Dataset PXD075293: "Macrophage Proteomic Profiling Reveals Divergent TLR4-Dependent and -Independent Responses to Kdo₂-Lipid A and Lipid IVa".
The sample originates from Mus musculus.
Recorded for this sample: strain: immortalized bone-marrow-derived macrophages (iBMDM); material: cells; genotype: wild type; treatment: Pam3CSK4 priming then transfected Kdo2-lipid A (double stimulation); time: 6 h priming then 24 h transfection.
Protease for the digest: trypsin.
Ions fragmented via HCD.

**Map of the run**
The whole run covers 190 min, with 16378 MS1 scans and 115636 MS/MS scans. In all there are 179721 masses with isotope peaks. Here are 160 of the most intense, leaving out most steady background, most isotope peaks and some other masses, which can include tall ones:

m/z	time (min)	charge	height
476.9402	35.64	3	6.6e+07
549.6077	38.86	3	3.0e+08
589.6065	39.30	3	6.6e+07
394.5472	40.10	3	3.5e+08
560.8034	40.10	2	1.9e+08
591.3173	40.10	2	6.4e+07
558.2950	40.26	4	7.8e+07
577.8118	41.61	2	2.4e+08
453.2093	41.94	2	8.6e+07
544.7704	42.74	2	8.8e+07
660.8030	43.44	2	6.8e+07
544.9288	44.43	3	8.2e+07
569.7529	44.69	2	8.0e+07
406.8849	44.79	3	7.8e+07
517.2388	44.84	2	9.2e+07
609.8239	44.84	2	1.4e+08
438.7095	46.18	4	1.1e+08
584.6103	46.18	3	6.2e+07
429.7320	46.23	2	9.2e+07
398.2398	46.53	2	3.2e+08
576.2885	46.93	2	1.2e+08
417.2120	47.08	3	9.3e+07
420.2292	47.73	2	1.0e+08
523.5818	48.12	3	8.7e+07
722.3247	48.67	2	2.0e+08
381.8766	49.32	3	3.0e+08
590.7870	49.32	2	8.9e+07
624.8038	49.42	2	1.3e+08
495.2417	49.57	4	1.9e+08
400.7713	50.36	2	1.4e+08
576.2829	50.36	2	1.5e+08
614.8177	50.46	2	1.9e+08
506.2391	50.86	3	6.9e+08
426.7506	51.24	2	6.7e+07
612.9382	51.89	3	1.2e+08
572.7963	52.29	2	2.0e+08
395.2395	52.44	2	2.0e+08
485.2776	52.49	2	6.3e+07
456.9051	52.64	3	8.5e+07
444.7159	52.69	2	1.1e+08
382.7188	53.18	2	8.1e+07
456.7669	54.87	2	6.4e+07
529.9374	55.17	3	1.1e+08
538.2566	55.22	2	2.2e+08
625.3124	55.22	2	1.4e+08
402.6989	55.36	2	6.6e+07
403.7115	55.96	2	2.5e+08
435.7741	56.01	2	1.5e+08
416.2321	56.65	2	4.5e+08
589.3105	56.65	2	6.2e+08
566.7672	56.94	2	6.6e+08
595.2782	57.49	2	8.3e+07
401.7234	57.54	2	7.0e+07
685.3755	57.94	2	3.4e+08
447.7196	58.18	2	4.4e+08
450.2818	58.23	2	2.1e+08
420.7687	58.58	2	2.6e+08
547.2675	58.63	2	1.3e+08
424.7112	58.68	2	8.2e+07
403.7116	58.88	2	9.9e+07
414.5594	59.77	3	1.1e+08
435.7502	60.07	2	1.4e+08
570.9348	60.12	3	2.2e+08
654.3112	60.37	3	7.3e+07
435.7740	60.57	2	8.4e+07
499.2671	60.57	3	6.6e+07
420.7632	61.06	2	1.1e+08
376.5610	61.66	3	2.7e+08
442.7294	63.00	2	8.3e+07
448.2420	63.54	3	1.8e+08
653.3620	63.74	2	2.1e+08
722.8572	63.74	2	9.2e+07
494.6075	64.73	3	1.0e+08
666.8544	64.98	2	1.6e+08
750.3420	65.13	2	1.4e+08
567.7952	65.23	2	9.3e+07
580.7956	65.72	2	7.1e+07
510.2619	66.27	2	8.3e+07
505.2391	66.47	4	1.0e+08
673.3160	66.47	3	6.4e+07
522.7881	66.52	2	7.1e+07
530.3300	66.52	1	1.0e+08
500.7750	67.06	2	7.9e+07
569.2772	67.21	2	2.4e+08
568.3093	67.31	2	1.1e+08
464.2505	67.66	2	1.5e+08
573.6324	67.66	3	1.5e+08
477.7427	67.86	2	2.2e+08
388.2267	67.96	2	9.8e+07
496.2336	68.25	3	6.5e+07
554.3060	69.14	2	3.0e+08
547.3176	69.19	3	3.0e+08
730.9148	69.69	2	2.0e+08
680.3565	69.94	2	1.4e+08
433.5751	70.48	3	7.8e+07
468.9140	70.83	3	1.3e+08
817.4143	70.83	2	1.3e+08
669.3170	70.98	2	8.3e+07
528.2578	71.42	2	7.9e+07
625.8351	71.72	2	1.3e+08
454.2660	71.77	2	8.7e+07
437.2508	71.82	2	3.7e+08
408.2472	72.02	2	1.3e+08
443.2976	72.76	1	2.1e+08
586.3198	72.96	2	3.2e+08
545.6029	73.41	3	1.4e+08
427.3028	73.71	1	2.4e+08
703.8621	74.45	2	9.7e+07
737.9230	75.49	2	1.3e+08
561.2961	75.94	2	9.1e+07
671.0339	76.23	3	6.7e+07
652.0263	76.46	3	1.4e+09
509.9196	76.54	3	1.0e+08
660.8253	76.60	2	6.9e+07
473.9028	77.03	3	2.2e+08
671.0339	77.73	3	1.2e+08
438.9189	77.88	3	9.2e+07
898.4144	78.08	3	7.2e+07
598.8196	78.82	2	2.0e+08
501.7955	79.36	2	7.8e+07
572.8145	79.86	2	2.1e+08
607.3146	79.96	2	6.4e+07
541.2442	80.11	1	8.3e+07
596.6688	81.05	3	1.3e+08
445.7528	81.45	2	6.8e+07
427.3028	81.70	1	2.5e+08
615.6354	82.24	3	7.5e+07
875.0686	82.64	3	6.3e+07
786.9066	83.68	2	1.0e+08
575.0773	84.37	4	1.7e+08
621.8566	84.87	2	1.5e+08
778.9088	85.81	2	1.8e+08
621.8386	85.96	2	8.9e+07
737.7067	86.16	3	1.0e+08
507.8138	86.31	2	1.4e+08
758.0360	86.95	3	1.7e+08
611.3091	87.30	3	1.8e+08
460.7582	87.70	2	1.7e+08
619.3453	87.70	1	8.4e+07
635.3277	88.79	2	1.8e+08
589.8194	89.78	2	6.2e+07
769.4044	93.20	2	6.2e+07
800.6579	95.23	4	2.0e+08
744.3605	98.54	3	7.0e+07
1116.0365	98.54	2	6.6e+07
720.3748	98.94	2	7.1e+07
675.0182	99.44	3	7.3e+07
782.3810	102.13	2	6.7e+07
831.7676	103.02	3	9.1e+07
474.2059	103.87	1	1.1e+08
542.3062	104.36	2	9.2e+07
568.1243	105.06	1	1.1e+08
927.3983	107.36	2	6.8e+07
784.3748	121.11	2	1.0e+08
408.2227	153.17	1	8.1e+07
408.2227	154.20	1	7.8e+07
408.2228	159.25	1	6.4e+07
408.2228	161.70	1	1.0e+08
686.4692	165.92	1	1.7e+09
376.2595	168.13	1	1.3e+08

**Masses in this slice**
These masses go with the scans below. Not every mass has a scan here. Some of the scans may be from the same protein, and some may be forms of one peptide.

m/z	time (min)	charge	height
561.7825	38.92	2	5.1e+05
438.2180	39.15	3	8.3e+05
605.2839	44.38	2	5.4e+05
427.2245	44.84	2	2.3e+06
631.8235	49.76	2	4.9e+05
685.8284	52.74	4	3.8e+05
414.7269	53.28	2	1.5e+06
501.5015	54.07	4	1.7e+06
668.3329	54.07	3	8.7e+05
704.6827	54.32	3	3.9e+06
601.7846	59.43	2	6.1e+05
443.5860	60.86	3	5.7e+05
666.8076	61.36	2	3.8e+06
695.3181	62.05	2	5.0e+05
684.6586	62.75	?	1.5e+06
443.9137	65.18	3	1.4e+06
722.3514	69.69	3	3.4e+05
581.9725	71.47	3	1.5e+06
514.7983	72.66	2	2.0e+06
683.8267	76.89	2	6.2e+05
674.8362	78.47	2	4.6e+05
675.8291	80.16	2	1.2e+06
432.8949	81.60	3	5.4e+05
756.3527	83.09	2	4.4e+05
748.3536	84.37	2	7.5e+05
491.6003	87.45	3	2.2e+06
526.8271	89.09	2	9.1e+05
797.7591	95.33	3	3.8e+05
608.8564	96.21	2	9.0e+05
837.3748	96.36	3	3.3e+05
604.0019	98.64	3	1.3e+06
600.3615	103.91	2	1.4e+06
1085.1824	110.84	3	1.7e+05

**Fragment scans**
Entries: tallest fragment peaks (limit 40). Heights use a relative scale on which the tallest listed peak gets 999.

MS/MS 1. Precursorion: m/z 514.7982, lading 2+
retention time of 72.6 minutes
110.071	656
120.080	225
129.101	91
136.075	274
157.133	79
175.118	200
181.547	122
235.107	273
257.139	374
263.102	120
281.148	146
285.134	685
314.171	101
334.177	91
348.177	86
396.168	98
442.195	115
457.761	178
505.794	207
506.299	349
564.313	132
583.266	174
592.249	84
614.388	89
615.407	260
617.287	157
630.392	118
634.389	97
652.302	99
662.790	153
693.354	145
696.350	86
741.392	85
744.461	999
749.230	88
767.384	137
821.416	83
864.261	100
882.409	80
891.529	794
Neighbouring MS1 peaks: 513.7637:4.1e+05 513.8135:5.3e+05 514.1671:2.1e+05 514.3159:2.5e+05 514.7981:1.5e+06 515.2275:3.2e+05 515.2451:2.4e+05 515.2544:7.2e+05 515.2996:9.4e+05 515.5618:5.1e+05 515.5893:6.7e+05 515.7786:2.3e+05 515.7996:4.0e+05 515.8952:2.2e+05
Identified fragments:
y1 +R: 175.118
y6: 744.461
y7 +F: 891.529
b2 +HF: 285.134
b6: 741.392
b3-18: 396.168
a2: 257.139
p-18^2+: 505.794
immonium H: 110.071
immonium F: 120.080
Best hit: HFETLLLR
Estimated probability: 0.99
Other possibilities: none close
From: E3 ubiquitin-protein ligase RNF213 (Rnf213, E9Q555)

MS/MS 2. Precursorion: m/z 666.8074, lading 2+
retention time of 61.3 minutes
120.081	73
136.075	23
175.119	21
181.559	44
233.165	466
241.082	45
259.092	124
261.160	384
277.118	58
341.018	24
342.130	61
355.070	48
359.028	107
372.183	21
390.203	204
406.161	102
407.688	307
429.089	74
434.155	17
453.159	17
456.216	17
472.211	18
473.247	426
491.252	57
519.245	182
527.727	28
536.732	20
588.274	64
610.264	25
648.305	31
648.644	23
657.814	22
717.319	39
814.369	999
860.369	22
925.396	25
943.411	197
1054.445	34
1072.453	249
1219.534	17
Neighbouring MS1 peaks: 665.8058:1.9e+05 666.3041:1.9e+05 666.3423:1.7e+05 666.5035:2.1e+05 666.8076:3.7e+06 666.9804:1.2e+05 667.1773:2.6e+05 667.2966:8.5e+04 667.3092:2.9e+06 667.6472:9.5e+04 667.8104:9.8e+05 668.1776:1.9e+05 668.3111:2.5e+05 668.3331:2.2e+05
Identified fragments:
y1 +R: 175.119
y4 +PSN: 473.247
y5 +D: 588.274
y6 +E: 717.319
y7 +P: 814.369
y7^2+: 407.688
y8 +E: 943.411
y8^2+: 472.211
y9 +E: 1072.453
y9^2+: 536.732
y10 +F: 1219.534
y10^2+: 610.264
b2 +LF: 261.160
b3 +E: 390.203
b4 +E: 519.245
b7 +PED: 860.369
y4-17: 456.216
y8-18: 925.396
y9-18: 1054.445
y9-18^2+: 527.727
a2: 233.165
a4: 491.252
EE-18 internal: 241.082
EE internal: 259.092
FE internal: 277.118
PED internal: 342.130
FEE internal: 406.161
immonium F: 120.081
Best hit: LFEEPEDPSNR
Estimated probability: 0.99
Other possibilities: none close
From: Serine/threonine-protein phosphatase 2A 55 kDa regulatory subunit B alpha isoform (Ppp2r2a, Q6P1F6) (or a close relative)

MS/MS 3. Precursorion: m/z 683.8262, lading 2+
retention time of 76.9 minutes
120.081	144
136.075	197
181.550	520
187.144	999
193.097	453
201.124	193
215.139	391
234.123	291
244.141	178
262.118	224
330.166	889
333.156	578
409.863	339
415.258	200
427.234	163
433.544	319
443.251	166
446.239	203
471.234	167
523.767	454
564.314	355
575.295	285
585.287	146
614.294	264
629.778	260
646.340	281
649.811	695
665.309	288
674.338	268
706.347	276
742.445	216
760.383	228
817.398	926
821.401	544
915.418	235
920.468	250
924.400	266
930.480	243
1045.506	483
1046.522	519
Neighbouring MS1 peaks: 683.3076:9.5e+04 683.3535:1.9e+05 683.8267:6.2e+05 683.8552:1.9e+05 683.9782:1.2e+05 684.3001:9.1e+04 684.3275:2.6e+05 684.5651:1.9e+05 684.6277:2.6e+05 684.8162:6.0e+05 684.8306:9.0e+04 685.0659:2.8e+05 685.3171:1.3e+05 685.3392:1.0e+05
Identified fragments:
y8: 924.400
b2 +TL: 215.139
b3 +D: 330.166
b4 +I: 443.251
a2: 187.144
a4: 415.258
Best hit: TLDIGNALM[+31.9898]AC[+57.0215]R
Estimated probability: 0.25
Other possibilities: none close
From: E3 ubiquitin-protein ligase RNF213 (Rnf213, E9Q555), if the peptide is right

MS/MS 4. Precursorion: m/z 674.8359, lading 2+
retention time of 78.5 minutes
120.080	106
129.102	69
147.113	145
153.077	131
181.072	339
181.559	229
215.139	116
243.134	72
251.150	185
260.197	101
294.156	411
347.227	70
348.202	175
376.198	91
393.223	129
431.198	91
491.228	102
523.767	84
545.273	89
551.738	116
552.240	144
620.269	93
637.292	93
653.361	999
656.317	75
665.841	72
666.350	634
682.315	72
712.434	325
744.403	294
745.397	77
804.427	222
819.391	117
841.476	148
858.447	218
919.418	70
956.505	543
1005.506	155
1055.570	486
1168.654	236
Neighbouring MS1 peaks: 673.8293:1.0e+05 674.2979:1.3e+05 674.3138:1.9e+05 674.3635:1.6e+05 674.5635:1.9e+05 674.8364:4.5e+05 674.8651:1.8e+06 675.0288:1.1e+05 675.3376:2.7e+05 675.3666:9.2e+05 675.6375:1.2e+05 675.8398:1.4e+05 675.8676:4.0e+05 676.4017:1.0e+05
Identified fragments:
y1 +K: 147.113
y2 +L: 260.197
y3 +S: 347.227
y6 +PNW: 744.403
y7 +N: 858.447
y8 +F: 1005.506
b5: 491.228
y1-18: 129.102
immonium F: 120.080
Best hit: AANSFNPNWSLK
Estimated probability: 0.99
Other possibilities: none close
From: E3 ubiquitin-protein ligase RNF213 (Rnf213, E9Q555)

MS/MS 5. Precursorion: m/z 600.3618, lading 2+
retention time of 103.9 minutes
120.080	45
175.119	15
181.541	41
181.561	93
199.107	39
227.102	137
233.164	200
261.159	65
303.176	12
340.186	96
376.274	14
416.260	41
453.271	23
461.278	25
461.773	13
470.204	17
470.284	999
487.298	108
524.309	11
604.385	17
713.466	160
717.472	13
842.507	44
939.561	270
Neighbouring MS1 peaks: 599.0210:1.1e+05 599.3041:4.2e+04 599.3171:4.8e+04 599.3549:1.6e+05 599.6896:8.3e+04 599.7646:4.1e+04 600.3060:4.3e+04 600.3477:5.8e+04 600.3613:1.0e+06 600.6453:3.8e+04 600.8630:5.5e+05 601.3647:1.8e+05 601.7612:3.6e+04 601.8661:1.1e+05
Identified fragments:
y1 +R: 175.119
y2 +Q: 303.176
y3 +L: 416.260
y4 +A: 487.298
y6 +IL: 713.466
y7 +E: 842.507
y8 +P: 939.561
y8^2+: 470.284
b2 +FL: 261.159
y8-18^2+: 461.278
y8-17^2+: 461.773
a2: 233.164
PE-28 internal: 199.107
PE internal: 227.102
LPE internal: 340.186
LPEI internal: 453.271
PEILA internal: 524.309
immonium F: 120.080
Best hit: FLPEILALQR
Estimated probability: 0.99
Other possibilities: none close
From: E3 ubiquitin-protein ligase RNF213 (Rnf213, E9Q555)

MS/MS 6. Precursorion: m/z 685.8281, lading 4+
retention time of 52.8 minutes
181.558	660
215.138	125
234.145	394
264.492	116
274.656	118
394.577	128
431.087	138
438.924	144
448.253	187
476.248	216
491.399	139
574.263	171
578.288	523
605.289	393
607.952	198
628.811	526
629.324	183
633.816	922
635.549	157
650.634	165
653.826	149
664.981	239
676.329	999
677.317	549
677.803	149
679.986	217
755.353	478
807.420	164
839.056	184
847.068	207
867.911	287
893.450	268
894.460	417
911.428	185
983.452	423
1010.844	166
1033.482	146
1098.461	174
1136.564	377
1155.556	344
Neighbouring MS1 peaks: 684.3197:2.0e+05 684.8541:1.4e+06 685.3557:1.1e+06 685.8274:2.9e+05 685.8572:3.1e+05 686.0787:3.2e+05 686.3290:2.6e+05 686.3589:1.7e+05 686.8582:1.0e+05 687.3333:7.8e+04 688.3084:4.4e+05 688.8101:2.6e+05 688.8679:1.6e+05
Identified fragments:
y4: 476.248
y5 +E: 605.289
y6 +A: 676.329
b14^2+: 755.353
b16^2+ +PQ: 867.911
b17^2+ +S: 911.428
b17^3+: 607.952
b19^2+ +SG: 983.452
Best hit: NNEDRTQTGHVLGSPQSSGVAEVSDR
Estimated probability: 0.90
Other possibilities: none close
From: E3 ubiquitin-protein ligase RNF213 (Rnf213, E9Q555)

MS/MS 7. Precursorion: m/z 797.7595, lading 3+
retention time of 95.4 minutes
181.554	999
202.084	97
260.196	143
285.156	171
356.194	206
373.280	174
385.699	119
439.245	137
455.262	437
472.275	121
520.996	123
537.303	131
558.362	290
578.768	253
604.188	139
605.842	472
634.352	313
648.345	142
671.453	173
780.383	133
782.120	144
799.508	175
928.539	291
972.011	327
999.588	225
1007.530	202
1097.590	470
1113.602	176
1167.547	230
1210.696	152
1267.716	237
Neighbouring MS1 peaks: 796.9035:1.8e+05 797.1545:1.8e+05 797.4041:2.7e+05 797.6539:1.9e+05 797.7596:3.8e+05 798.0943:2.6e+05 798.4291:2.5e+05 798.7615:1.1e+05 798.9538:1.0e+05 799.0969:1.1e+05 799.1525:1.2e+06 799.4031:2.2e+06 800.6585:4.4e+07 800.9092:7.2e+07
Identified fragments:
y2 +LK: 260.196
y3 +L: 373.280
y5 +GQ: 558.362
y6 +L: 671.453
y7 +Q: 799.508
y8 +E: 928.539
y9 +A: 999.588
y11 +PN: 1210.696
y11^2+: 605.842
y12 +G: 1267.716
y12^2+: 634.352
b3 +VAN: 285.156
b4 +A: 356.194
b5 +V: 455.262
b6-17: 537.303
Best hit: VANAVVQNAEQGPNAEQLGQLLK
Estimated probability: 0.99
Other possibilities: none close
From: Serine/threonine-protein phosphatase 6 regulatory subunit 1 (Ppp6r1, Q7TSI3)

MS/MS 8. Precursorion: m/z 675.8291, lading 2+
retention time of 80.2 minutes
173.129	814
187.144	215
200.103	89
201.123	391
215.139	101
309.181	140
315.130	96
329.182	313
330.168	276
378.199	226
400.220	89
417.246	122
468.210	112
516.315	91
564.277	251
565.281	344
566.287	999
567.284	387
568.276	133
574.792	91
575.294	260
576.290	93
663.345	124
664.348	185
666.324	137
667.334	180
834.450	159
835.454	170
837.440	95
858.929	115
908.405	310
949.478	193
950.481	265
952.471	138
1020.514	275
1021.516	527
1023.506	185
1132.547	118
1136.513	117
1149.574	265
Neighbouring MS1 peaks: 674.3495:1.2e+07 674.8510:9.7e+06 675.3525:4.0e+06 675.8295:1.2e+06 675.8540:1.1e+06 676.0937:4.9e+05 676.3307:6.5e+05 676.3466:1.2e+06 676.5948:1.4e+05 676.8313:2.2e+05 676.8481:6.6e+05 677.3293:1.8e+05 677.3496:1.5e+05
Identified fragments:
y8: 908.405
y10 +DI: 1136.513
b2 +TL: 215.139
b3 +D: 330.168
b7-18: 667.334
a2: 187.144
Best hit: TLDIGNALM[+15.9949]AC[+57.0215]R
Estimated probability: 0.90
Other possibilities: none close
From: E3 ubiquitin-protein ligase RNF213 (Rnf213, E9Q555)
Likely interfering peptide: SIQADGLVWGSSK/2 at m/z 674.35, with b2 201.123, b3 329.182, y4 378.199, b4 400.220, y5 564.277, y6 663.345

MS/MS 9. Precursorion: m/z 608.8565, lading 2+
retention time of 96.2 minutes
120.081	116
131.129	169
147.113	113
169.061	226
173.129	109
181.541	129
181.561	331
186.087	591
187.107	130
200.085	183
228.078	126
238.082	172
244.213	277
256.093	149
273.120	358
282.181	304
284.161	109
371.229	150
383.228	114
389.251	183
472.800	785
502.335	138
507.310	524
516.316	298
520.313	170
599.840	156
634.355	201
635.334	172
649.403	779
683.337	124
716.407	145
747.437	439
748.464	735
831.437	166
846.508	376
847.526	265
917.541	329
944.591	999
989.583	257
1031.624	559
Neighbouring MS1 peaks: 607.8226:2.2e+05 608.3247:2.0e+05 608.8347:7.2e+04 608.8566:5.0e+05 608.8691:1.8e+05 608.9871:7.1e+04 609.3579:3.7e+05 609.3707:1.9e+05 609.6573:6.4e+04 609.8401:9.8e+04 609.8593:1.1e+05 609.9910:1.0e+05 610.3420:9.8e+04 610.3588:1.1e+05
Identified fragments:
y3 +LTR: 389.251
y4 +I: 502.335
y5 +F: 649.403
y6 +V: 748.464
y8 +PV: 944.591
y8^2+: 472.800
y9 +S: 1031.624
y9^2+: 516.316
b2 +GQ: 186.087
b3 +S: 273.120
y9-18^2+: 507.310
b2-17: 169.061
b3-17: 256.093
SPV internal: 284.161
SPVV internal: 383.228
immonium F: 120.081
Best hit: GQSPVVFILTR
Estimated probability: 0.99
Other possibilities: none close
From: E3 ubiquitin-protein ligase RNF213 (Rnf213, E9Q555)

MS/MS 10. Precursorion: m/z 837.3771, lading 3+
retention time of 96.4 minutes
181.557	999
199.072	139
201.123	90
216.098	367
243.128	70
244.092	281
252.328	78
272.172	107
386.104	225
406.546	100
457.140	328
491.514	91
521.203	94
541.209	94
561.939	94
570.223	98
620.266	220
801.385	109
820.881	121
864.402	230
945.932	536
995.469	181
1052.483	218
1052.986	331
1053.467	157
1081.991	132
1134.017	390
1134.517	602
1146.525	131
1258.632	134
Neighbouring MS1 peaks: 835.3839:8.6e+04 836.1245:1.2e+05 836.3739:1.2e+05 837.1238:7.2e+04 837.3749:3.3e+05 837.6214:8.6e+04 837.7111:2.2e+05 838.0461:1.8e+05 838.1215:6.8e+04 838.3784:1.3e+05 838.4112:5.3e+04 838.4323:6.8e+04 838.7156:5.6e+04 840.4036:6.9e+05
Identified fragments:
y13^2+: 820.881
y14^2+ +S: 864.402
y15^2+ +Y: 945.932
y16^2+ +V: 995.469
y17^2+ +N: 1052.483
y18^2+ +Y: 1134.017
b2 +[+57.0215]-GE: 244.092
b4 +YN: 521.203
b5 +V: 620.266
a2: 216.098
y17^2+ M+1: 1052.986
y18^2+ M+1: 1134.517
Best hit: [+57.0215]-GEYNVYSTFQSHEPEFDYLK
Estimated probability: 0.20
Other possibilities: GE[+57.0215]YNVYSTFQSHEPEFDYLK, probability 0.20
These differ only in where the modification sits.
From: Serine/threonine-protein phosphatase 2A 55 kDa regulatory subunit B alpha isoform (Ppp2r2a, Q6P1F6) (or a close relative), if the peptide is right

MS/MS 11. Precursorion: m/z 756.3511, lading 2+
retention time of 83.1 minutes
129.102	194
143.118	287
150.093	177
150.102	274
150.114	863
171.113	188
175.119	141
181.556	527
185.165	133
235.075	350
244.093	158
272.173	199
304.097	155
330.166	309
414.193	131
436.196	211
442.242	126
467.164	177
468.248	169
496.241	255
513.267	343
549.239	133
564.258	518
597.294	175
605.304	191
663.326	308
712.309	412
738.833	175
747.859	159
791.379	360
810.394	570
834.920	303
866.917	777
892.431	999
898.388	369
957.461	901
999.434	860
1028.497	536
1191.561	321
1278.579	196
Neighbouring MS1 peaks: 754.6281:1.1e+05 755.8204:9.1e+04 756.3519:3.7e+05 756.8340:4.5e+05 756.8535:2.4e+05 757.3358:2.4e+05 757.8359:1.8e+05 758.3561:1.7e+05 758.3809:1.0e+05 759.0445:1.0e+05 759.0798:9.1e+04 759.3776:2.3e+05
Identified fragments:
y1 +R: 175.119
y4 +TC[+57.0215]P[+15.9949]: 549.239
y5 +Y: 712.309
y6 +W: 898.388
y7 +T: 999.434
b2 +GL: 171.113
b4 +EN: 414.193
b5 +V: 513.267
b5-17: 496.241
a2: 143.118
Best hit: GLENVTWYTC[+57.0215]P[+15.9949]R
Estimated probability: 0.55
Other possibilities: none close
From: E3 ubiquitin-protein ligase RNF213 (Rnf213, E9Q555), if the peptide is right

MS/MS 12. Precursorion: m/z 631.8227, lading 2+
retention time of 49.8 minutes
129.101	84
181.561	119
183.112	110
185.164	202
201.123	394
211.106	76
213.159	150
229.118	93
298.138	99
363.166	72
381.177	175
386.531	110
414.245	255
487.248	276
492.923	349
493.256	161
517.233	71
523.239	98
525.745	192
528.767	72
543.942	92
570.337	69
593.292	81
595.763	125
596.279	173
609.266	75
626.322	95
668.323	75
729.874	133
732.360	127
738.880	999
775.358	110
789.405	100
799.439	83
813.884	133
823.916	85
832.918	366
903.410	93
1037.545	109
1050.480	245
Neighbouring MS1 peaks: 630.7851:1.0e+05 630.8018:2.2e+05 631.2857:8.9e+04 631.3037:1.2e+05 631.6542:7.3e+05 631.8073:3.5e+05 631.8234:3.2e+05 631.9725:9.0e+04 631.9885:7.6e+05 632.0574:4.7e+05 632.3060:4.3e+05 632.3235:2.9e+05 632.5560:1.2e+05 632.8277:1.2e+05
Identified fragments:
y6: 775.358
y7 +Q: 903.410
y8 +F: 1050.480
y8^2+: 525.745
b2 +VI: 213.159
y1-18: 129.101
y8-17^2+: 517.233
a2: 185.164
Best hit: VIFQQEQENK
Estimated probability: 0.70
Other possibilities: none close
From: Serine/threonine-protein phosphatase 2A 55 kDa regulatory subunit B alpha isoform (Ppp2r2a, Q6P1F6), if the peptide is right

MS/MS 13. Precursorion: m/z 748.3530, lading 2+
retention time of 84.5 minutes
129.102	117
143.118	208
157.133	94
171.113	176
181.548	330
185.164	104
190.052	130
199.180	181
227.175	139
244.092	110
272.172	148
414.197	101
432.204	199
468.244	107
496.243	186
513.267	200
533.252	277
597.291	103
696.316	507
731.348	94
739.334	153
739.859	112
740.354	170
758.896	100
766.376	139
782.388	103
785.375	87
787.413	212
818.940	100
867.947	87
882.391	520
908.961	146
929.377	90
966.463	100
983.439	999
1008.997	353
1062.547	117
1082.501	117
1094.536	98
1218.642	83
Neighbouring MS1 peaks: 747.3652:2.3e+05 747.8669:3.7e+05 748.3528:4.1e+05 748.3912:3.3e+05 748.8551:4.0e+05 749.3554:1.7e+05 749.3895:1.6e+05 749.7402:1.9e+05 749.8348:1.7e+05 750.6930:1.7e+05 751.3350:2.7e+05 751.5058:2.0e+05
Identified fragments:
y2 +PR: 272.172
y3 +C[+57.0215]: 432.204
y4 +T: 533.252
y5 +Y: 696.316
y6 +W: 882.391
y7 +T: 983.439
y8 +V: 1082.501
b2 +GL: 171.113
b4 +EN: 414.197
b5 +V: 513.267
b5-17: 496.243
b6-17: 597.291
b7-18: 782.388
a2: 143.118
EN internal: 244.092
Best hit: GLENVTWYTC[+57.0215]PR
Estimated probability: 0.99
Other possibilities: none close
From: E3 ubiquitin-protein ligase RNF213 (Rnf213, E9Q555)

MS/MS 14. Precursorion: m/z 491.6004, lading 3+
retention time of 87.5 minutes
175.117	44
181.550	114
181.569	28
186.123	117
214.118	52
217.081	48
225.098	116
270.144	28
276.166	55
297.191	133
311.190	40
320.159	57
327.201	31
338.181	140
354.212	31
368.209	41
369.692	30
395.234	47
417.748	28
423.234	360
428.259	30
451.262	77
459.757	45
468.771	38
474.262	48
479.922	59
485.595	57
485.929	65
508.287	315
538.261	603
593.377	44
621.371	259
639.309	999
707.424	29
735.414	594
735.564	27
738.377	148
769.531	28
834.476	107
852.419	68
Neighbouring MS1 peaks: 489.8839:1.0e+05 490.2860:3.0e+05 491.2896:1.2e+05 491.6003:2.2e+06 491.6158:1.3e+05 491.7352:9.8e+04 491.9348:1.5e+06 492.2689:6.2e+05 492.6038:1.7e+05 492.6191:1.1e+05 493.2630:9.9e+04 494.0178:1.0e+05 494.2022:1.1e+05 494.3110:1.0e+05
Identified fragments:
y1 +R: 175.117
y2 +T: 276.166
y3 +F: 423.234
y7: 735.414
y7^2+: 368.209
b6: 738.377
b6^2+: 369.692
p-18^3+: 485.595
AFT internal: 320.159
p-18^3+ M+1: 485.929
Best hit: [-17.0265]-QELDLRIGAAFTR
Estimated probability: 0.80
Other possibilities: none close
From: DNA topoisomerase 3-alpha (Top3a, O70157), if the peptide is right

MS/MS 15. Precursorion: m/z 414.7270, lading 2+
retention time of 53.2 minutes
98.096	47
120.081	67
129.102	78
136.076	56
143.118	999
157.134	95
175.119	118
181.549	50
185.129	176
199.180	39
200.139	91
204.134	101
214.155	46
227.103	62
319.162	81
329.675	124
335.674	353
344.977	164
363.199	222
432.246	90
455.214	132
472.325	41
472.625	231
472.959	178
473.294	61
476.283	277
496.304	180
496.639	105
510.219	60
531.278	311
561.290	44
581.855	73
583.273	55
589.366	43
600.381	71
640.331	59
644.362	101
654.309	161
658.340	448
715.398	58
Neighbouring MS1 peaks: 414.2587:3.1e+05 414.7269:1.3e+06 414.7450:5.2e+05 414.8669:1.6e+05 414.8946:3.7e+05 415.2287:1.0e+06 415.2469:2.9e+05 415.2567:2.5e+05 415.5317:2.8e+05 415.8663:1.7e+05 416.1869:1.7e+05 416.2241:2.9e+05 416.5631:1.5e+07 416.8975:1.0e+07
Identified fragments:
y2 +GK: 204.134
y3 +D: 319.162
y4 +L: 432.246
y5 +E: 561.290
y6 +P: 658.340
y6^2+: 329.675
y1-18: 129.102
y6-18: 640.331
a2: 143.118
PELD internal: 455.214
Best hit: AVPELDGK
Estimated probability: 0.99
Other possibilities: none close
From: Ubiquitin-fold modifier-conjugating enzyme 1 (Ufc1, Q9CR09)

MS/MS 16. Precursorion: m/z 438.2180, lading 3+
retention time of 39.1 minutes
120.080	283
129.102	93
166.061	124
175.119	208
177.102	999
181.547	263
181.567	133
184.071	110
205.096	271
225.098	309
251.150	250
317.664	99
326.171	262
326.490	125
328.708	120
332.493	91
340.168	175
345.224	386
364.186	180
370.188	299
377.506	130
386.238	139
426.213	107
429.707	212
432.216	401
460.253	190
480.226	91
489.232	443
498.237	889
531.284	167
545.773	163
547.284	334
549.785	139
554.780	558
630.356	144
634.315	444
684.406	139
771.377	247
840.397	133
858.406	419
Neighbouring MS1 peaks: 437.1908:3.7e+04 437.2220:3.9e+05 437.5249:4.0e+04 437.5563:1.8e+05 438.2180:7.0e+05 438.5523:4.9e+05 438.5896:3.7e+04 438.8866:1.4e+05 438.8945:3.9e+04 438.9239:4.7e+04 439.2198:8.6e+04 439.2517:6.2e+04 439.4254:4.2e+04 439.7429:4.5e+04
Identified fragments:
y1 +R: 175.119
y3 +GL: 345.224
y4 +D: 460.253
y5 +S: 547.284
y6 +S: 634.315
y6^2+: 317.664
y7 +H: 771.377
y8 +S: 858.406
y8^2+: 429.707
y9^2+ +H: 498.237
y9^3+: 332.493
y10^2+ +I: 554.780
y10^3+: 370.188
b2 +GF: 205.096
b6^2+: 340.168
y8-18: 840.397
y9-18^2+: 489.232
y10-18^2+: 545.773
a2: 177.102
p-18^3+: 432.216
HS internal: 225.098
IH internal: 251.150
immonium F: 120.080
Best hit: GFIHSHSSDGLR
Estimated probability: 0.99
Other possibilities: none close
From: E3 ubiquitin-protein ligase RNF213 (Rnf213, E9Q555)

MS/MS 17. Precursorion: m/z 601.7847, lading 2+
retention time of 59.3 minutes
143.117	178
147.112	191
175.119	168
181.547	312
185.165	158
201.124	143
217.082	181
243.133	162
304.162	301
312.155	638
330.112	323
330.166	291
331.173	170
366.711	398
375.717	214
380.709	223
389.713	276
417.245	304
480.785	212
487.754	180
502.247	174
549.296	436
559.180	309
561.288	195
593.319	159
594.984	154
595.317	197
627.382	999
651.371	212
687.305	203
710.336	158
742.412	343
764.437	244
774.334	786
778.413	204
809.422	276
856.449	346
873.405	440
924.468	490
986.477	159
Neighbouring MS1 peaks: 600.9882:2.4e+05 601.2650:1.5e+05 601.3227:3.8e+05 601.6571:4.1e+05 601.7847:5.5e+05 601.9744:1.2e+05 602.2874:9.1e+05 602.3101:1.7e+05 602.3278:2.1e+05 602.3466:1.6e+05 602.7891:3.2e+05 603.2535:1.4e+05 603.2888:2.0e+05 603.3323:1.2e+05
Identified fragments:
y1 +K: 147.112
y5: 687.305
y6 +S: 774.334
y7 +V: 873.405
y8 +L: 986.477
b2 +DT: 217.082
b3 +L: 330.166
y6-64: 710.336
b3-18: 312.155
Best hit: DTLVSYM[+15.9949]ETK
Estimated probability: 0.99
Other possibilities: none close
From: E3 ubiquitin-protein ligase RNF213 (Rnf213, E9Q555)
Likely interfering peptide: EAM[+15.9949]NDPLLER/2 at m/z 602.29, with y1 175.119, y2 304.162, y3 417.245, y5 627.382, y6 742.412, y7 856.449

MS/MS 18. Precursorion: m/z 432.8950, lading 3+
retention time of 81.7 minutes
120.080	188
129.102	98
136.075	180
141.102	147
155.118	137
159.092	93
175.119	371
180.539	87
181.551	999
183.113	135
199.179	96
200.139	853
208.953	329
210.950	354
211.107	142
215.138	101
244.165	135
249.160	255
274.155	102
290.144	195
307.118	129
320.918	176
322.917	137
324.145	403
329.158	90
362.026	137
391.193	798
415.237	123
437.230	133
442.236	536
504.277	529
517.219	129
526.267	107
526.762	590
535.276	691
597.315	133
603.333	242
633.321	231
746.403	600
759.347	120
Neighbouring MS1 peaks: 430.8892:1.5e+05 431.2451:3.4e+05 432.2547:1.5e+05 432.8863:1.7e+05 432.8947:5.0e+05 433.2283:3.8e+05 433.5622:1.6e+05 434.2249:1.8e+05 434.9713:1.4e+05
Identified fragments:
y1 +R: 175.119
y2 +D: 290.144
y3 +T: 391.193
y4 +I: 504.277
y5 +E: 633.321
y6 +L: 746.403
y7^2+ +H: 442.236
y8^2+ +W: 535.276
y8-18^2+: 526.267
y8-17^2+: 526.762
b2-17: 211.107
a2: 200.139
IT internal: 215.138
WH internal: 324.145
LWH internal: 437.230
immonium W: 159.092
Best hit: NLWHLEITDR
Estimated probability: 0.99
Other possibilities: none close
From: Serine/threonine-protein phosphatase 2A 55 kDa regulatory subunit B alpha isoform (Ppp2r2a, Q6P1F6) (or a close relative)

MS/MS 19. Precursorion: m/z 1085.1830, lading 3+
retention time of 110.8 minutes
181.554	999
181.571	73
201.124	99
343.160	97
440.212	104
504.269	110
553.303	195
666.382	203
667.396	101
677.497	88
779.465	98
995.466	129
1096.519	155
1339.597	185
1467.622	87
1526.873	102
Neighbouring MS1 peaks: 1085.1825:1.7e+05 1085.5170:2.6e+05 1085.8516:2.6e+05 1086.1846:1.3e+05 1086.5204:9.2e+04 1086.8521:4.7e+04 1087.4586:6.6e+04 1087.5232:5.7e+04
Identified fragments:
y4: 504.269
y8: 995.466
y9 +T: 1096.519
y12 +GGE: 1339.597
b3 +DLN: 343.160
b4 +P: 440.212
b5 +L: 553.303
b6 +I: 666.382
b7 +L: 779.465
a2: 201.124
Best hit: DLNPLILSNC[+57.0215]QYQVQQGGETSQEFDLEK
Estimated probability: 0.90
Other possibilities: none close
From: E3 ubiquitin-protein ligase RNF213 (Rnf213, E9Q555)

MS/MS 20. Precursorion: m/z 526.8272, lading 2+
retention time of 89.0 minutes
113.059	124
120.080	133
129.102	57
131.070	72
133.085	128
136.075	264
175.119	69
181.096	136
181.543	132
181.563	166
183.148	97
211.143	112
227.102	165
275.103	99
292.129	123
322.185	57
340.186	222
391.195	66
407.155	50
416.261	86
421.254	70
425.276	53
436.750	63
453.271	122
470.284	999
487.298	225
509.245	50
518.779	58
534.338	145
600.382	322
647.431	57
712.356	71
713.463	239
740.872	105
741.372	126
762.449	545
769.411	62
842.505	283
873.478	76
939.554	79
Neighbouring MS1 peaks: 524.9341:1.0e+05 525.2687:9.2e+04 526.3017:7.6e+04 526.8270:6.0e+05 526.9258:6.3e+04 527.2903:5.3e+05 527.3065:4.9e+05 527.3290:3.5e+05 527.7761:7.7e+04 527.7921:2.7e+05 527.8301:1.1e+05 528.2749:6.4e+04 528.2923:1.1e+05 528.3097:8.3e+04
Against scan 5, this peptide measures about 147.07 Da lighter. Shared peaks include that scan's y1, y3, y4, y6, y7, y8 and y8^2+.
Identified fragments:
y1 +R: 175.119
y3 +LQ: 416.261
y4 +A: 487.298
y5 +L: 600.382
y6 +I: 713.463
y7 +E: 842.505
y8 +P: 939.554
y8^2+: 470.284
b2 +LP: 211.143
b3 +E: 340.186
b4 +I: 453.271
a2: 183.148
a4: 425.276
PE internal: 227.102
Best hit: LPEILALQR
Estimated probability: 0.99
Other possibilities: none close
From: E3 ubiquitin-protein ligase RNF213 (Rnf213, E9Q555)

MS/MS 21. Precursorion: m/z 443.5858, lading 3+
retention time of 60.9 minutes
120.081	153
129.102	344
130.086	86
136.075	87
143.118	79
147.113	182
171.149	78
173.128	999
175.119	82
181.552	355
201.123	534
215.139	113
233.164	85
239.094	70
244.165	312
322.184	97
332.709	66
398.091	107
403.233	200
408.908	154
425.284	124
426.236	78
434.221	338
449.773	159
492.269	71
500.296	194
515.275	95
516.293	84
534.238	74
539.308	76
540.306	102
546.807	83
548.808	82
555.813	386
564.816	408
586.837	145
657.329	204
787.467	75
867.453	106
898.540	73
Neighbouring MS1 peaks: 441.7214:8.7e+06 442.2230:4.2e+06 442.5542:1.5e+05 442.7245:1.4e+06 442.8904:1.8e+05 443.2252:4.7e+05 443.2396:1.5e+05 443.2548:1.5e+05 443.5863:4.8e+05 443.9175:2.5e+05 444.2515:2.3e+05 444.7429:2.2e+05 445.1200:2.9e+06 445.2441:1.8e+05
Identified fragments:
y1 +K: 147.113
y2 +P: 244.165
y8: 898.540
y8^2+: 449.773
y9^2+ +T: 500.296
y10^2+ +E: 564.816
b2 +SL: 201.123
y1-18: 129.102
y1-17: 130.086
y10-18^2+: 555.813
a2: 173.128
Best hit: SLETNGEIKLPK
Estimated probability: 0.90
Other possibilities: none close
From: E3 ubiquitin-protein ligase RNF213 (Rnf213, E9Q555)

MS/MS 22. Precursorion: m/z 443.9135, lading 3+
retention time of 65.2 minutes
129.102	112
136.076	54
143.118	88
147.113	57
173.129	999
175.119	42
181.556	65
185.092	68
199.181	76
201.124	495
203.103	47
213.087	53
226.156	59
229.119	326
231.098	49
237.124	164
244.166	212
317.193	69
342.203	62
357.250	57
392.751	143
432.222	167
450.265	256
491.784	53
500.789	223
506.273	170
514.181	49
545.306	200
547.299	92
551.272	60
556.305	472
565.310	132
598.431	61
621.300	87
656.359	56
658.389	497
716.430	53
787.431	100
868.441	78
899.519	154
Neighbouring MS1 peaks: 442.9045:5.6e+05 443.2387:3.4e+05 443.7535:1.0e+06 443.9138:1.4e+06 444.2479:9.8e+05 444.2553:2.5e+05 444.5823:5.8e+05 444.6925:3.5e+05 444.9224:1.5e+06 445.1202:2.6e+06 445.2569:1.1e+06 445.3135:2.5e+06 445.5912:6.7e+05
Against scan 21, this peptide measures about 0.98 Da heavier. Recurring here: that scan's b2, y1 and y2. Shifted by that mass, divided by the ion's charge: that scan's y8 to 899.519, y8^2+ to 450.265, y9^2+ to 500.789, y10^2+ to 565.310.
Identified fragments:
y1 +K: 147.113
y2 +P: 244.166
y3 +L: 357.250
y5 +IK: 598.431
y7^2+ +GE: 392.751
y8 +N[+0.9840]: 899.519
y8^2+: 450.265
y9^2+ +T: 500.789
y10^2+ +E: 565.310
b2 +SL: 201.124
y1-18: 129.102
y2-18: 226.156
y9-18^2+: 491.784
y10-18^2+: 556.305
a2: 173.129
ET-28 internal: 203.103
ET-18 internal: 213.087
ET internal: 231.098
Best hit: SLETN[+0.9840]GEIKLPK
Estimated probability: 0.99
Other possibilities: none close
From: E3 ubiquitin-protein ligase RNF213 (Rnf213, E9Q555)

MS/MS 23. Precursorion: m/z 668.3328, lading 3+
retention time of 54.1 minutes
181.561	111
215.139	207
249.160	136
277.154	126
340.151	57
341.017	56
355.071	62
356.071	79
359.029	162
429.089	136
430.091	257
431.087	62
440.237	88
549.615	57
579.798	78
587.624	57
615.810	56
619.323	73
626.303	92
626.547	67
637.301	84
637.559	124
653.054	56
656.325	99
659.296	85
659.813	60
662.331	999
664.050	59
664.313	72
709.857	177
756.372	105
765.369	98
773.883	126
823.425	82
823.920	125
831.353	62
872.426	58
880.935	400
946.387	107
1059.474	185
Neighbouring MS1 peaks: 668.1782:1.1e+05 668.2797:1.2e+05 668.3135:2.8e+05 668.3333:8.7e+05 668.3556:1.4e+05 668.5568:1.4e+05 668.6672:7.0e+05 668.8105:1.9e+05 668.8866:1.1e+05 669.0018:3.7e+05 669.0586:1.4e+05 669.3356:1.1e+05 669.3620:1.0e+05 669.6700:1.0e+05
Identified fragments:
y3 +HQR: 440.237
y6 +STQ: 756.372
y11^2+: 709.857
y12^2+ +Q: 773.883
y13^2+ +V: 823.425
y14^2+ +D: 880.935
y14^3+: 587.624
y10-18^2+: 619.323
y12-17^2+: 765.369
y14-17^2+: 872.426
b3-18: 340.151
b10-17^2+: 615.810
a2: 215.139
p-18^3+: 662.331
y13^2+ M+1: 823.920
Best hit: EIDVQYKEELSTQHQR
Estimated probability: 0.90
Other possibilities: none close
From: E3 ubiquitin-protein ligase RNF213 (Rnf213, E9Q555)

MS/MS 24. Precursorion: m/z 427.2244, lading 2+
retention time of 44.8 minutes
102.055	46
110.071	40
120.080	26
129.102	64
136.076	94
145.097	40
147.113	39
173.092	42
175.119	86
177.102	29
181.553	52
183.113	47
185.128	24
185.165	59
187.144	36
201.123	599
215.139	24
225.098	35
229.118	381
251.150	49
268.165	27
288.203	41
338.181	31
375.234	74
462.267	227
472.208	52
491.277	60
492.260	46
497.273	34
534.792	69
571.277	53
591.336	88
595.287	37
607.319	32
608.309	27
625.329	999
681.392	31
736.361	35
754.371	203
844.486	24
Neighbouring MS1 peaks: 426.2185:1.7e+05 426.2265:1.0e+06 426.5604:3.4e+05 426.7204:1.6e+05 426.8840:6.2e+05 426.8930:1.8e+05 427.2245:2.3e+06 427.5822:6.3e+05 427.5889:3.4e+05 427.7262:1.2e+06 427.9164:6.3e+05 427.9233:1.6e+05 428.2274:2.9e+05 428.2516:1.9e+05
Identified fragments:
y1 +R: 175.119
y2 +I: 288.203
y3 +S: 375.234
y4 +S: 462.267
y5 +Y: 625.329
y6 +E: 754.371
b2 +VE: 229.118
y5-18: 607.319
y5-17: 608.309
y6-18: 736.361
a2: 201.123
immonium E: 102.055
immonium Y: 136.076
Best hit: VEYSSIR
Estimated probability: 0.95
Other possibilities: none close
From: E3 ubiquitin-protein ligase RNF213 (Rnf213, E9Q555)

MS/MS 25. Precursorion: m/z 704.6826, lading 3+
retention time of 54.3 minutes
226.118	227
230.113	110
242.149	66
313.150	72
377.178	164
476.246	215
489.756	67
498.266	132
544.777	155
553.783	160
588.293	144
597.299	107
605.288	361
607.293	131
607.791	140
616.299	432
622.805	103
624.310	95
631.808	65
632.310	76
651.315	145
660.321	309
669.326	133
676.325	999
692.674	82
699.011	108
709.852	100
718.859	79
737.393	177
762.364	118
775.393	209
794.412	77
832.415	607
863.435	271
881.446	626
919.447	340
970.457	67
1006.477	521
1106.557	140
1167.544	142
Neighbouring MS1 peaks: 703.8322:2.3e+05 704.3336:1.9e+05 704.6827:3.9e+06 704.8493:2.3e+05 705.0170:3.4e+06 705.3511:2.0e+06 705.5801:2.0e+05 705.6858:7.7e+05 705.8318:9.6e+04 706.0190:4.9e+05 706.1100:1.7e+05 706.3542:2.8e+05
Against scan 6, this peptide measures about 628.26 Da lighter. The peaks in common include that scan's y4, y5 and y6. Shifted by that mass, divided by the ion's charge: that scan's b16^2+ to 553.783 (b11^2+ here), b17^2+ to 597.299 (b12^2+ here), b19^2+ to 669.326 (b14^2+ here).
Identified fragments:
y3 +SDR: 377.178
y4 +V: 476.246
y5 +E: 605.288
y6 +A: 676.325
y7 +V: 775.393
y8 +G: 832.415
y9 +S: 919.447
y10 +S: 1006.477
y12^2+ +PQ: 616.299
b2 +TQ: 230.113
b6: 624.310
b7 +L: 737.393
b8 +G: 794.412
b9 +S: 881.446
b10^2+ +P: 489.756
b11 +Q: 1106.557
b11^2+: 553.783
b12^2+ +S: 597.299
b14^2+ +SG: 669.326
b15^2+ +V: 718.859
y12-17^2+: 607.791
b3-18: 313.150
b9-18: 863.435
b11-18^2+: 544.777
b12-18^2+: 588.293
b13-18^2+: 631.808
b14-18^2+: 660.321
b15-18^2+: 709.852
p-17^3+: 699.011
PQ internal: 226.118
b13-18^2+ M+1: 632.310
Best hit: TQTGHVLGSPQSSGVAEVSDR
Estimated probability: 0.99
Other possibilities: none close
From: E3 ubiquitin-protein ligase RNF213 (Rnf213, E9Q555)

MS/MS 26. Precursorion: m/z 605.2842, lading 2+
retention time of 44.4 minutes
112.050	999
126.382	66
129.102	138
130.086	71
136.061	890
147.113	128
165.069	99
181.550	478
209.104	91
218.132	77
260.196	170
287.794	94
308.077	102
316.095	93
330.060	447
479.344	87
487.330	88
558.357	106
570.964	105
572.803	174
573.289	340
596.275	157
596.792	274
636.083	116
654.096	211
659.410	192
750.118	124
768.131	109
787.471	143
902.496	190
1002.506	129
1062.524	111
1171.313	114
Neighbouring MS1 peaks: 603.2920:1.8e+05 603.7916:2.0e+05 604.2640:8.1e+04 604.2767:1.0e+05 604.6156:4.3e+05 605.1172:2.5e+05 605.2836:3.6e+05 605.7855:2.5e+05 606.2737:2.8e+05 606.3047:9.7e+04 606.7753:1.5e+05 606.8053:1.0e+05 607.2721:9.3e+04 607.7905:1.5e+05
Identified fragments:
y1 +K: 147.113
y2 +L: 260.196
y4 +QV: 487.330
y5 +A: 558.357
y6 +T: 659.410
y7 +Q: 787.471
y8 +D: 902.496
y9 +C[+57.0215]: 1062.524
b2 +M[+15.9949]C[+57.0215]: 308.077
y1-18: 129.102
y1-17: 130.086
p-64^2+: 573.289
p-18^2+: 596.275
Best hit: M[+15.9949]C[+57.0215]DQTAQVLK
Estimated probability: 0.99
Other possibilities: none close
From: E3 ubiquitin-protein ligase RNF213 (Rnf213, E9Q555)

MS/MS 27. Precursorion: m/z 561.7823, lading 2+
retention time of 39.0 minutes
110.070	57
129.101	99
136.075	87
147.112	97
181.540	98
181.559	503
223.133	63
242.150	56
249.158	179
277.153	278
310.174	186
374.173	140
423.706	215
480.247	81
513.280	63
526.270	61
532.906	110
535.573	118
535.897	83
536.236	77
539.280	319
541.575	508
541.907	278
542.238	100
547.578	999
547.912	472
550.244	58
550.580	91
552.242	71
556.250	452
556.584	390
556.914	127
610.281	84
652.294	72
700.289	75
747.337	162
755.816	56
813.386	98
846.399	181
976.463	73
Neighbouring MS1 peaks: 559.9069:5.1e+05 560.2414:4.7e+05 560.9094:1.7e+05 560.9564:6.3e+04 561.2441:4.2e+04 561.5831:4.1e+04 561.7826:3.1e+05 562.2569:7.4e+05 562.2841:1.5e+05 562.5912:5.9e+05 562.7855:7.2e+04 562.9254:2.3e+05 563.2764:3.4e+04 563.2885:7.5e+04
Identified fragments:
y1 +K: 147.112
y2 +Y: 310.174
y5 +GNE: 610.281
y6 +H: 747.337
y6^2+: 374.173
y7 +V: 846.399
y7^2+: 423.706
y8^2+ +L: 480.247
b2 +YL: 277.153
b4 +VH: 513.280
b7 +GNE: 813.386
y1-18: 129.101
y4-17: 536.236
a2: 249.158
immonium H: 110.070
immonium Y: 136.075
Best hit: YLVHGNEYK
Estimated probability: 0.99
Other possibilities: none close
From: E3 ubiquitin-protein ligase RNF213 (Rnf213, E9Q555)

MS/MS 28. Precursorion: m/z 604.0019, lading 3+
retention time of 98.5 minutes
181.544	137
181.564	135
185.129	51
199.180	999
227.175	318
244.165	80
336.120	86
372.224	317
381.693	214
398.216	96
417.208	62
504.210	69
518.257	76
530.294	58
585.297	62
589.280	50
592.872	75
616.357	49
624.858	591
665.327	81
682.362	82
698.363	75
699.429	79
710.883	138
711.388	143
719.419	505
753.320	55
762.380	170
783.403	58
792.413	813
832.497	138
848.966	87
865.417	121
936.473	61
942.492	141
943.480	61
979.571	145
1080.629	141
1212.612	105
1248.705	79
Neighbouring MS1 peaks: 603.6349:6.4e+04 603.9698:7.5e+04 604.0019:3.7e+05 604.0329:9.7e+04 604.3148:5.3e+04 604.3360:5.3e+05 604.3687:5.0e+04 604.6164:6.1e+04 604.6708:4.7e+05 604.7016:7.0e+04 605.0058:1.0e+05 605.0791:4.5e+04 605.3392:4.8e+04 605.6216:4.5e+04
Identified fragments:
y3 +PQK: 372.224
y6 +PHL: 719.419
y7 +L: 832.497
y8 +F: 979.571
y9 +T: 1080.629
y11 +PA: 1248.705
y11^2+: 624.858
y13^2+ +GD: 710.883
y14^2+ +Y: 792.413
b2 +II: 227.175
y14-18^2+: 783.403
a2: 199.180
YGD internal: 336.120
PATFL internal: 530.294
y13^2+ M+1: 711.388
Best hit: IIYGDPATFLPHLPQK
Estimated probability: 0.99
Other possibilities: none close
From: E3 ubiquitin-protein ligase RNF213 (Rnf213, E9Q555)

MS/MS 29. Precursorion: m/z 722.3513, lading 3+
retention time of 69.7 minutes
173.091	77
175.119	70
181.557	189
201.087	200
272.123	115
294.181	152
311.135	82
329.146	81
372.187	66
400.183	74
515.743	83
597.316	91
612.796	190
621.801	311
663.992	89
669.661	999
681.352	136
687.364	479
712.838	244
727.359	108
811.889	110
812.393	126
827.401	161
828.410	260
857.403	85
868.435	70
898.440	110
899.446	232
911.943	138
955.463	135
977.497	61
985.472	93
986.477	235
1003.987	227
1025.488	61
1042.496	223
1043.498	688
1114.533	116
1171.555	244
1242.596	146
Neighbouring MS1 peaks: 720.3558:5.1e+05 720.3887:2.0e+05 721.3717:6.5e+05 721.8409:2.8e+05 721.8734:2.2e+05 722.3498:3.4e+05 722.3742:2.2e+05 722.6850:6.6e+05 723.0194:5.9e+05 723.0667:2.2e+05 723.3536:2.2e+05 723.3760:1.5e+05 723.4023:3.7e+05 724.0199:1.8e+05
Identified fragments:
y2 +FK: 294.181
y9: 977.497
y15^2+: 811.889
y16^2+ +L: 868.435
y17^2+ +S: 911.943
y18^2+ +S: 955.463
y19^2+ +P: 1003.987
y19^3+: 669.661
y15^2+ M+1: 812.393
Best hit: SAPSSLDSATRDPSTSVPDFK
Estimated probability: 0.90
Other possibilities: none close
From: Serine/threonine-protein phosphatase 6 regulatory subunit 1 (Ppp6r1, Q7TSI3)

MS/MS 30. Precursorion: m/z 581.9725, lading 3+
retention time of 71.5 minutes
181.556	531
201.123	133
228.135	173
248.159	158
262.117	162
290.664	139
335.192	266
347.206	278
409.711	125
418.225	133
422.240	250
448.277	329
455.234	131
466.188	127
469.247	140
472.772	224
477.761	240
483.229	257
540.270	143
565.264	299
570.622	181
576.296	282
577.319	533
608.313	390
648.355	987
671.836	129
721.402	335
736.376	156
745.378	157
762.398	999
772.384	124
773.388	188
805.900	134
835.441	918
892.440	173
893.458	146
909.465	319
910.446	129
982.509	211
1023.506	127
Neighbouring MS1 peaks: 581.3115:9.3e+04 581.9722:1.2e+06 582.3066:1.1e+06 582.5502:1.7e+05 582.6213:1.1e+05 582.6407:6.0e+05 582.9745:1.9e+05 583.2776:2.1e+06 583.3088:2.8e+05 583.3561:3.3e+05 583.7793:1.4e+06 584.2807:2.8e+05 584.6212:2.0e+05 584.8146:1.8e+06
Identified fragments:
y2 +TK: 248.159
y3 +S: 335.192
y4 +L: 448.277
y5 +E: 577.319
y6 +A: 648.355
y7 +N: 762.398
y8 +F: 909.465
y8^2+: 455.234
y9 +N: 1023.506
b2 +VQ: 228.135
b6: 608.313
b7 +L: 721.402
b8 +N: 835.441
b8^2+: 418.225
b9 +F: 982.509
y7-17: 745.378
y8-17: 892.440
b8-17^2+: 409.711
b10-17^2+: 540.270
p-17^3+: 576.296
LS internal: 201.123
NF internal: 262.117
Best hit: VQSHGVLNFNAELSTK
Estimated probability: 0.99
Other possibilities: none close
From: E3 ubiquitin-protein ligase RNF213 (Rnf213, E9Q555)

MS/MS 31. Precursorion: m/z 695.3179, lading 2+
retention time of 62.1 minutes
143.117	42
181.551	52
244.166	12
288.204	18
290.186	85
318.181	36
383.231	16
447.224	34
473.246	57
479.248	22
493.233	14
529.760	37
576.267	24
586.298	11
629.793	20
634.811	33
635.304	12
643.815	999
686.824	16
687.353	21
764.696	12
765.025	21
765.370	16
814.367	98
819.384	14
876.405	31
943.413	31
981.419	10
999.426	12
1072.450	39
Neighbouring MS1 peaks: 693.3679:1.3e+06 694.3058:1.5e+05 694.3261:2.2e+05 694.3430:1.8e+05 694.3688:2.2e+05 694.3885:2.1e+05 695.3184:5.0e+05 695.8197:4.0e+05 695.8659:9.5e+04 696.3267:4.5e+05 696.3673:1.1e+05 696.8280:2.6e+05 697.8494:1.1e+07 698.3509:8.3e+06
Identified fragments:
y4: 473.246
y7 +PED: 814.367
y8 +E: 943.413
y9 +E: 1072.450
b2 +[+57.0215]-LF: 318.181
b3 +E: 447.224
b4 +E: 576.267
a1: 143.117
a2: 290.186
Best hit: [+57.0215]-LFEEPEDPSNR
Estimated probability: 0.40
Other possibilities: none close
From: Serine/threonine-protein phosphatase 2A 55 kDa regulatory subunit B alpha isoform (Ppp2r2a, Q6P1F6) (or a close relative), if the peptide is right

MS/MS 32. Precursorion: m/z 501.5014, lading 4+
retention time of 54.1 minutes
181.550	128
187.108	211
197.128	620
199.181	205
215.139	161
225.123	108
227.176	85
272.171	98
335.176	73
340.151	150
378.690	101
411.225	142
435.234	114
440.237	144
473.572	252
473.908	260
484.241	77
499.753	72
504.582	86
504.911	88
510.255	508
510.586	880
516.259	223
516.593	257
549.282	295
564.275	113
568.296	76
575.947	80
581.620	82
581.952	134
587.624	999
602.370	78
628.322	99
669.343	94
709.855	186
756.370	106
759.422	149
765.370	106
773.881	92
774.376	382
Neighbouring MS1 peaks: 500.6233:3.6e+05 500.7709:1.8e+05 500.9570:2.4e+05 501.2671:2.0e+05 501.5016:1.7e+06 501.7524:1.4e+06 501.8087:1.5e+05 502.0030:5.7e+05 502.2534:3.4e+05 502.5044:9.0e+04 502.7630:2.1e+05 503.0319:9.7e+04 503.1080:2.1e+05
The same neutral mass as scan 23, in a different charge state and at about the same time. Shared peaks include scan 23's y3, y6, y11^2+, y12^2+ and y14^3+.
Identified fragments:
y3 +HQR: 440.237
y4 +Q: 568.296
y5 +T: 669.343
y5^2+: 335.176
y6 +S: 756.370
y6^2+: 378.690
y7^2+ +L: 435.234
y8^2+ +E: 499.753
y9^2+ +E: 564.275
y10^2+ +K: 628.322
y11^2+ +Y: 709.855
y11^3+: 473.572
y12^2+ +Q: 773.881
y12^3+: 516.259
y13^3+ +V: 549.282
y14^3+ +D: 587.624
y12-17^2+: 765.370
b2-18: 225.123
b3-18: 340.151
a2: 215.139
y11^3+ M+1: 473.908
y12^3+ M+1: 516.593
Best hit: EIDVQYKEELSTQHQR
Estimated probability: 0.99
Other possibilities: none close
From: E3 ubiquitin-protein ligase RNF213 (Rnf213, E9Q555)

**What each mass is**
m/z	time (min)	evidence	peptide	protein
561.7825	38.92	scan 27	YLVHGNEYK	Rnf213
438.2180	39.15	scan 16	GFIHSHSSDGLR	Rnf213
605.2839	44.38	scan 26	M[+15.9949]C[+57.0215]DQTAQVLK	Rnf213
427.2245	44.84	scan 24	VEYSSIR	Rnf213
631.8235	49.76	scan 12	VIFQQEQENK (uncertain)	Ppp2r2a, if the peptide is right
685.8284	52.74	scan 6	NNEDRTQTGHVLGSPQSSGVAEVSDR	Rnf213
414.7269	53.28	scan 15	AVPELDGK	Ufc1
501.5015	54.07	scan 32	EIDVQYKEELSTQHQR	Rnf213
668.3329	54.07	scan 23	EIDVQYKEELSTQHQR	Rnf213
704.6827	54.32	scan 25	TQTGHVLGSPQSSGVAEVSDR	Rnf213
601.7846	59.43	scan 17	DTLVSYM[+15.9949]ETK	Rnf213
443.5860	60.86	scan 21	SLETNGEIKLPK	Rnf213
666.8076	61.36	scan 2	LFEEPEDPSNR	Ppp2r2a (or a close relative)
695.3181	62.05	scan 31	[+57.0215]-LFEEPEDPSNR (only a guess)	Ppp2r2a (or a close relative), if the peptide is right
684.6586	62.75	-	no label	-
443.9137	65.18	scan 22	SLETN[+0.9840]GEIKLPK	Rnf213
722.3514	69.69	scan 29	SAPSSLDSATRDPSTSVPDFK	Ppp6r1
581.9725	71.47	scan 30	VQSHGVLNFNAELSTK	Rnf213
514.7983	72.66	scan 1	HFETLLLR	Rnf213
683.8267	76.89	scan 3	TLDIGNALM[+31.9898]AC[+57.0215]R (only a guess)	Rnf213, if the peptide is right
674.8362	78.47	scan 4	AANSFNPNWSLK	Rnf213
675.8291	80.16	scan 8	TLDIGNALM[+15.9949]AC[+57.0215]R	Rnf213
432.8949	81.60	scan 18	NLWHLEITDR	Ppp2r2a (or a close relative)
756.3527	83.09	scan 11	GLENVTWYTC[+57.0215]P[+15.9949]R (uncertain)	Rnf213, if the peptide is right
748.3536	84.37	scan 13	GLENVTWYTC[+57.0215]PR	Rnf213
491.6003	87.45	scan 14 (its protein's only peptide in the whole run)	[-17.0265]-QELDLRIGAAFTR (uncertain)	Top3a, if the peptide is right (rests on one peptide)
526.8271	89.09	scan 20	LPEILALQR	Rnf213
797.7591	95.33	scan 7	VANAVVQNAEQGPNAEQLGQLLK	Ppp6r1
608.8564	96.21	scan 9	GQSPVVFILTR	Rnf213
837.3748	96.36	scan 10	[+57.0215]-GEYNVYSTFQSHEPEFDYLK (only a guess)	Ppp2r2a (or a close relative), if the peptide is right
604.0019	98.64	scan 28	IIYGDPATFLPHLPQK	Rnf213
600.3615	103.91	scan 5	FLPEILALQR	Rnf213
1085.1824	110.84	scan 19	DLNPLILSNC[+57.0215]QYQVQQGGETSQEFDLEK	Rnf213

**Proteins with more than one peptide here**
- Scans 1, 4, 5, 6, 8, 9, 13, 16, 17, 19, 20, 21, 22, 23, 24, 25, 26, 27, 28, 30 and 32: 19 peptides of E3 ubiquitin-protein ligase RNF213 (Rnf213, E9Q555). These scans cover residues 4273-4281, 4296-4307, 4442-4453, 4494-4530, 4599-4614, 4623-4630, 4660-4675, 4726-4735, 4747-4765, 4785-4796, 4871-4898, 4999-5008, 5043-5058 and 5089-5110 of its 5148 residues. Scans 3 and 11 may belong here too.
- Scans 2 and 18: 2 peptides of Serine/threonine-protein phosphatase 2A 55 kDa regulatory subunit B alpha isoform (Ppp2r2a, Q6P1F6). These scans cover residues 201-210 and 268-278 of its 447 residues. Each could also come from a close relative. Scans 10, 12 and 31 may belong here too.
- Scans 7 and 29: 2 peptides of Serine/threonine-protein phosphatase 6 regulatory subunit 1 (Ppp6r1, Q7TSI3). These scans cover residues 470-492 and 793-813 of its 856 residues.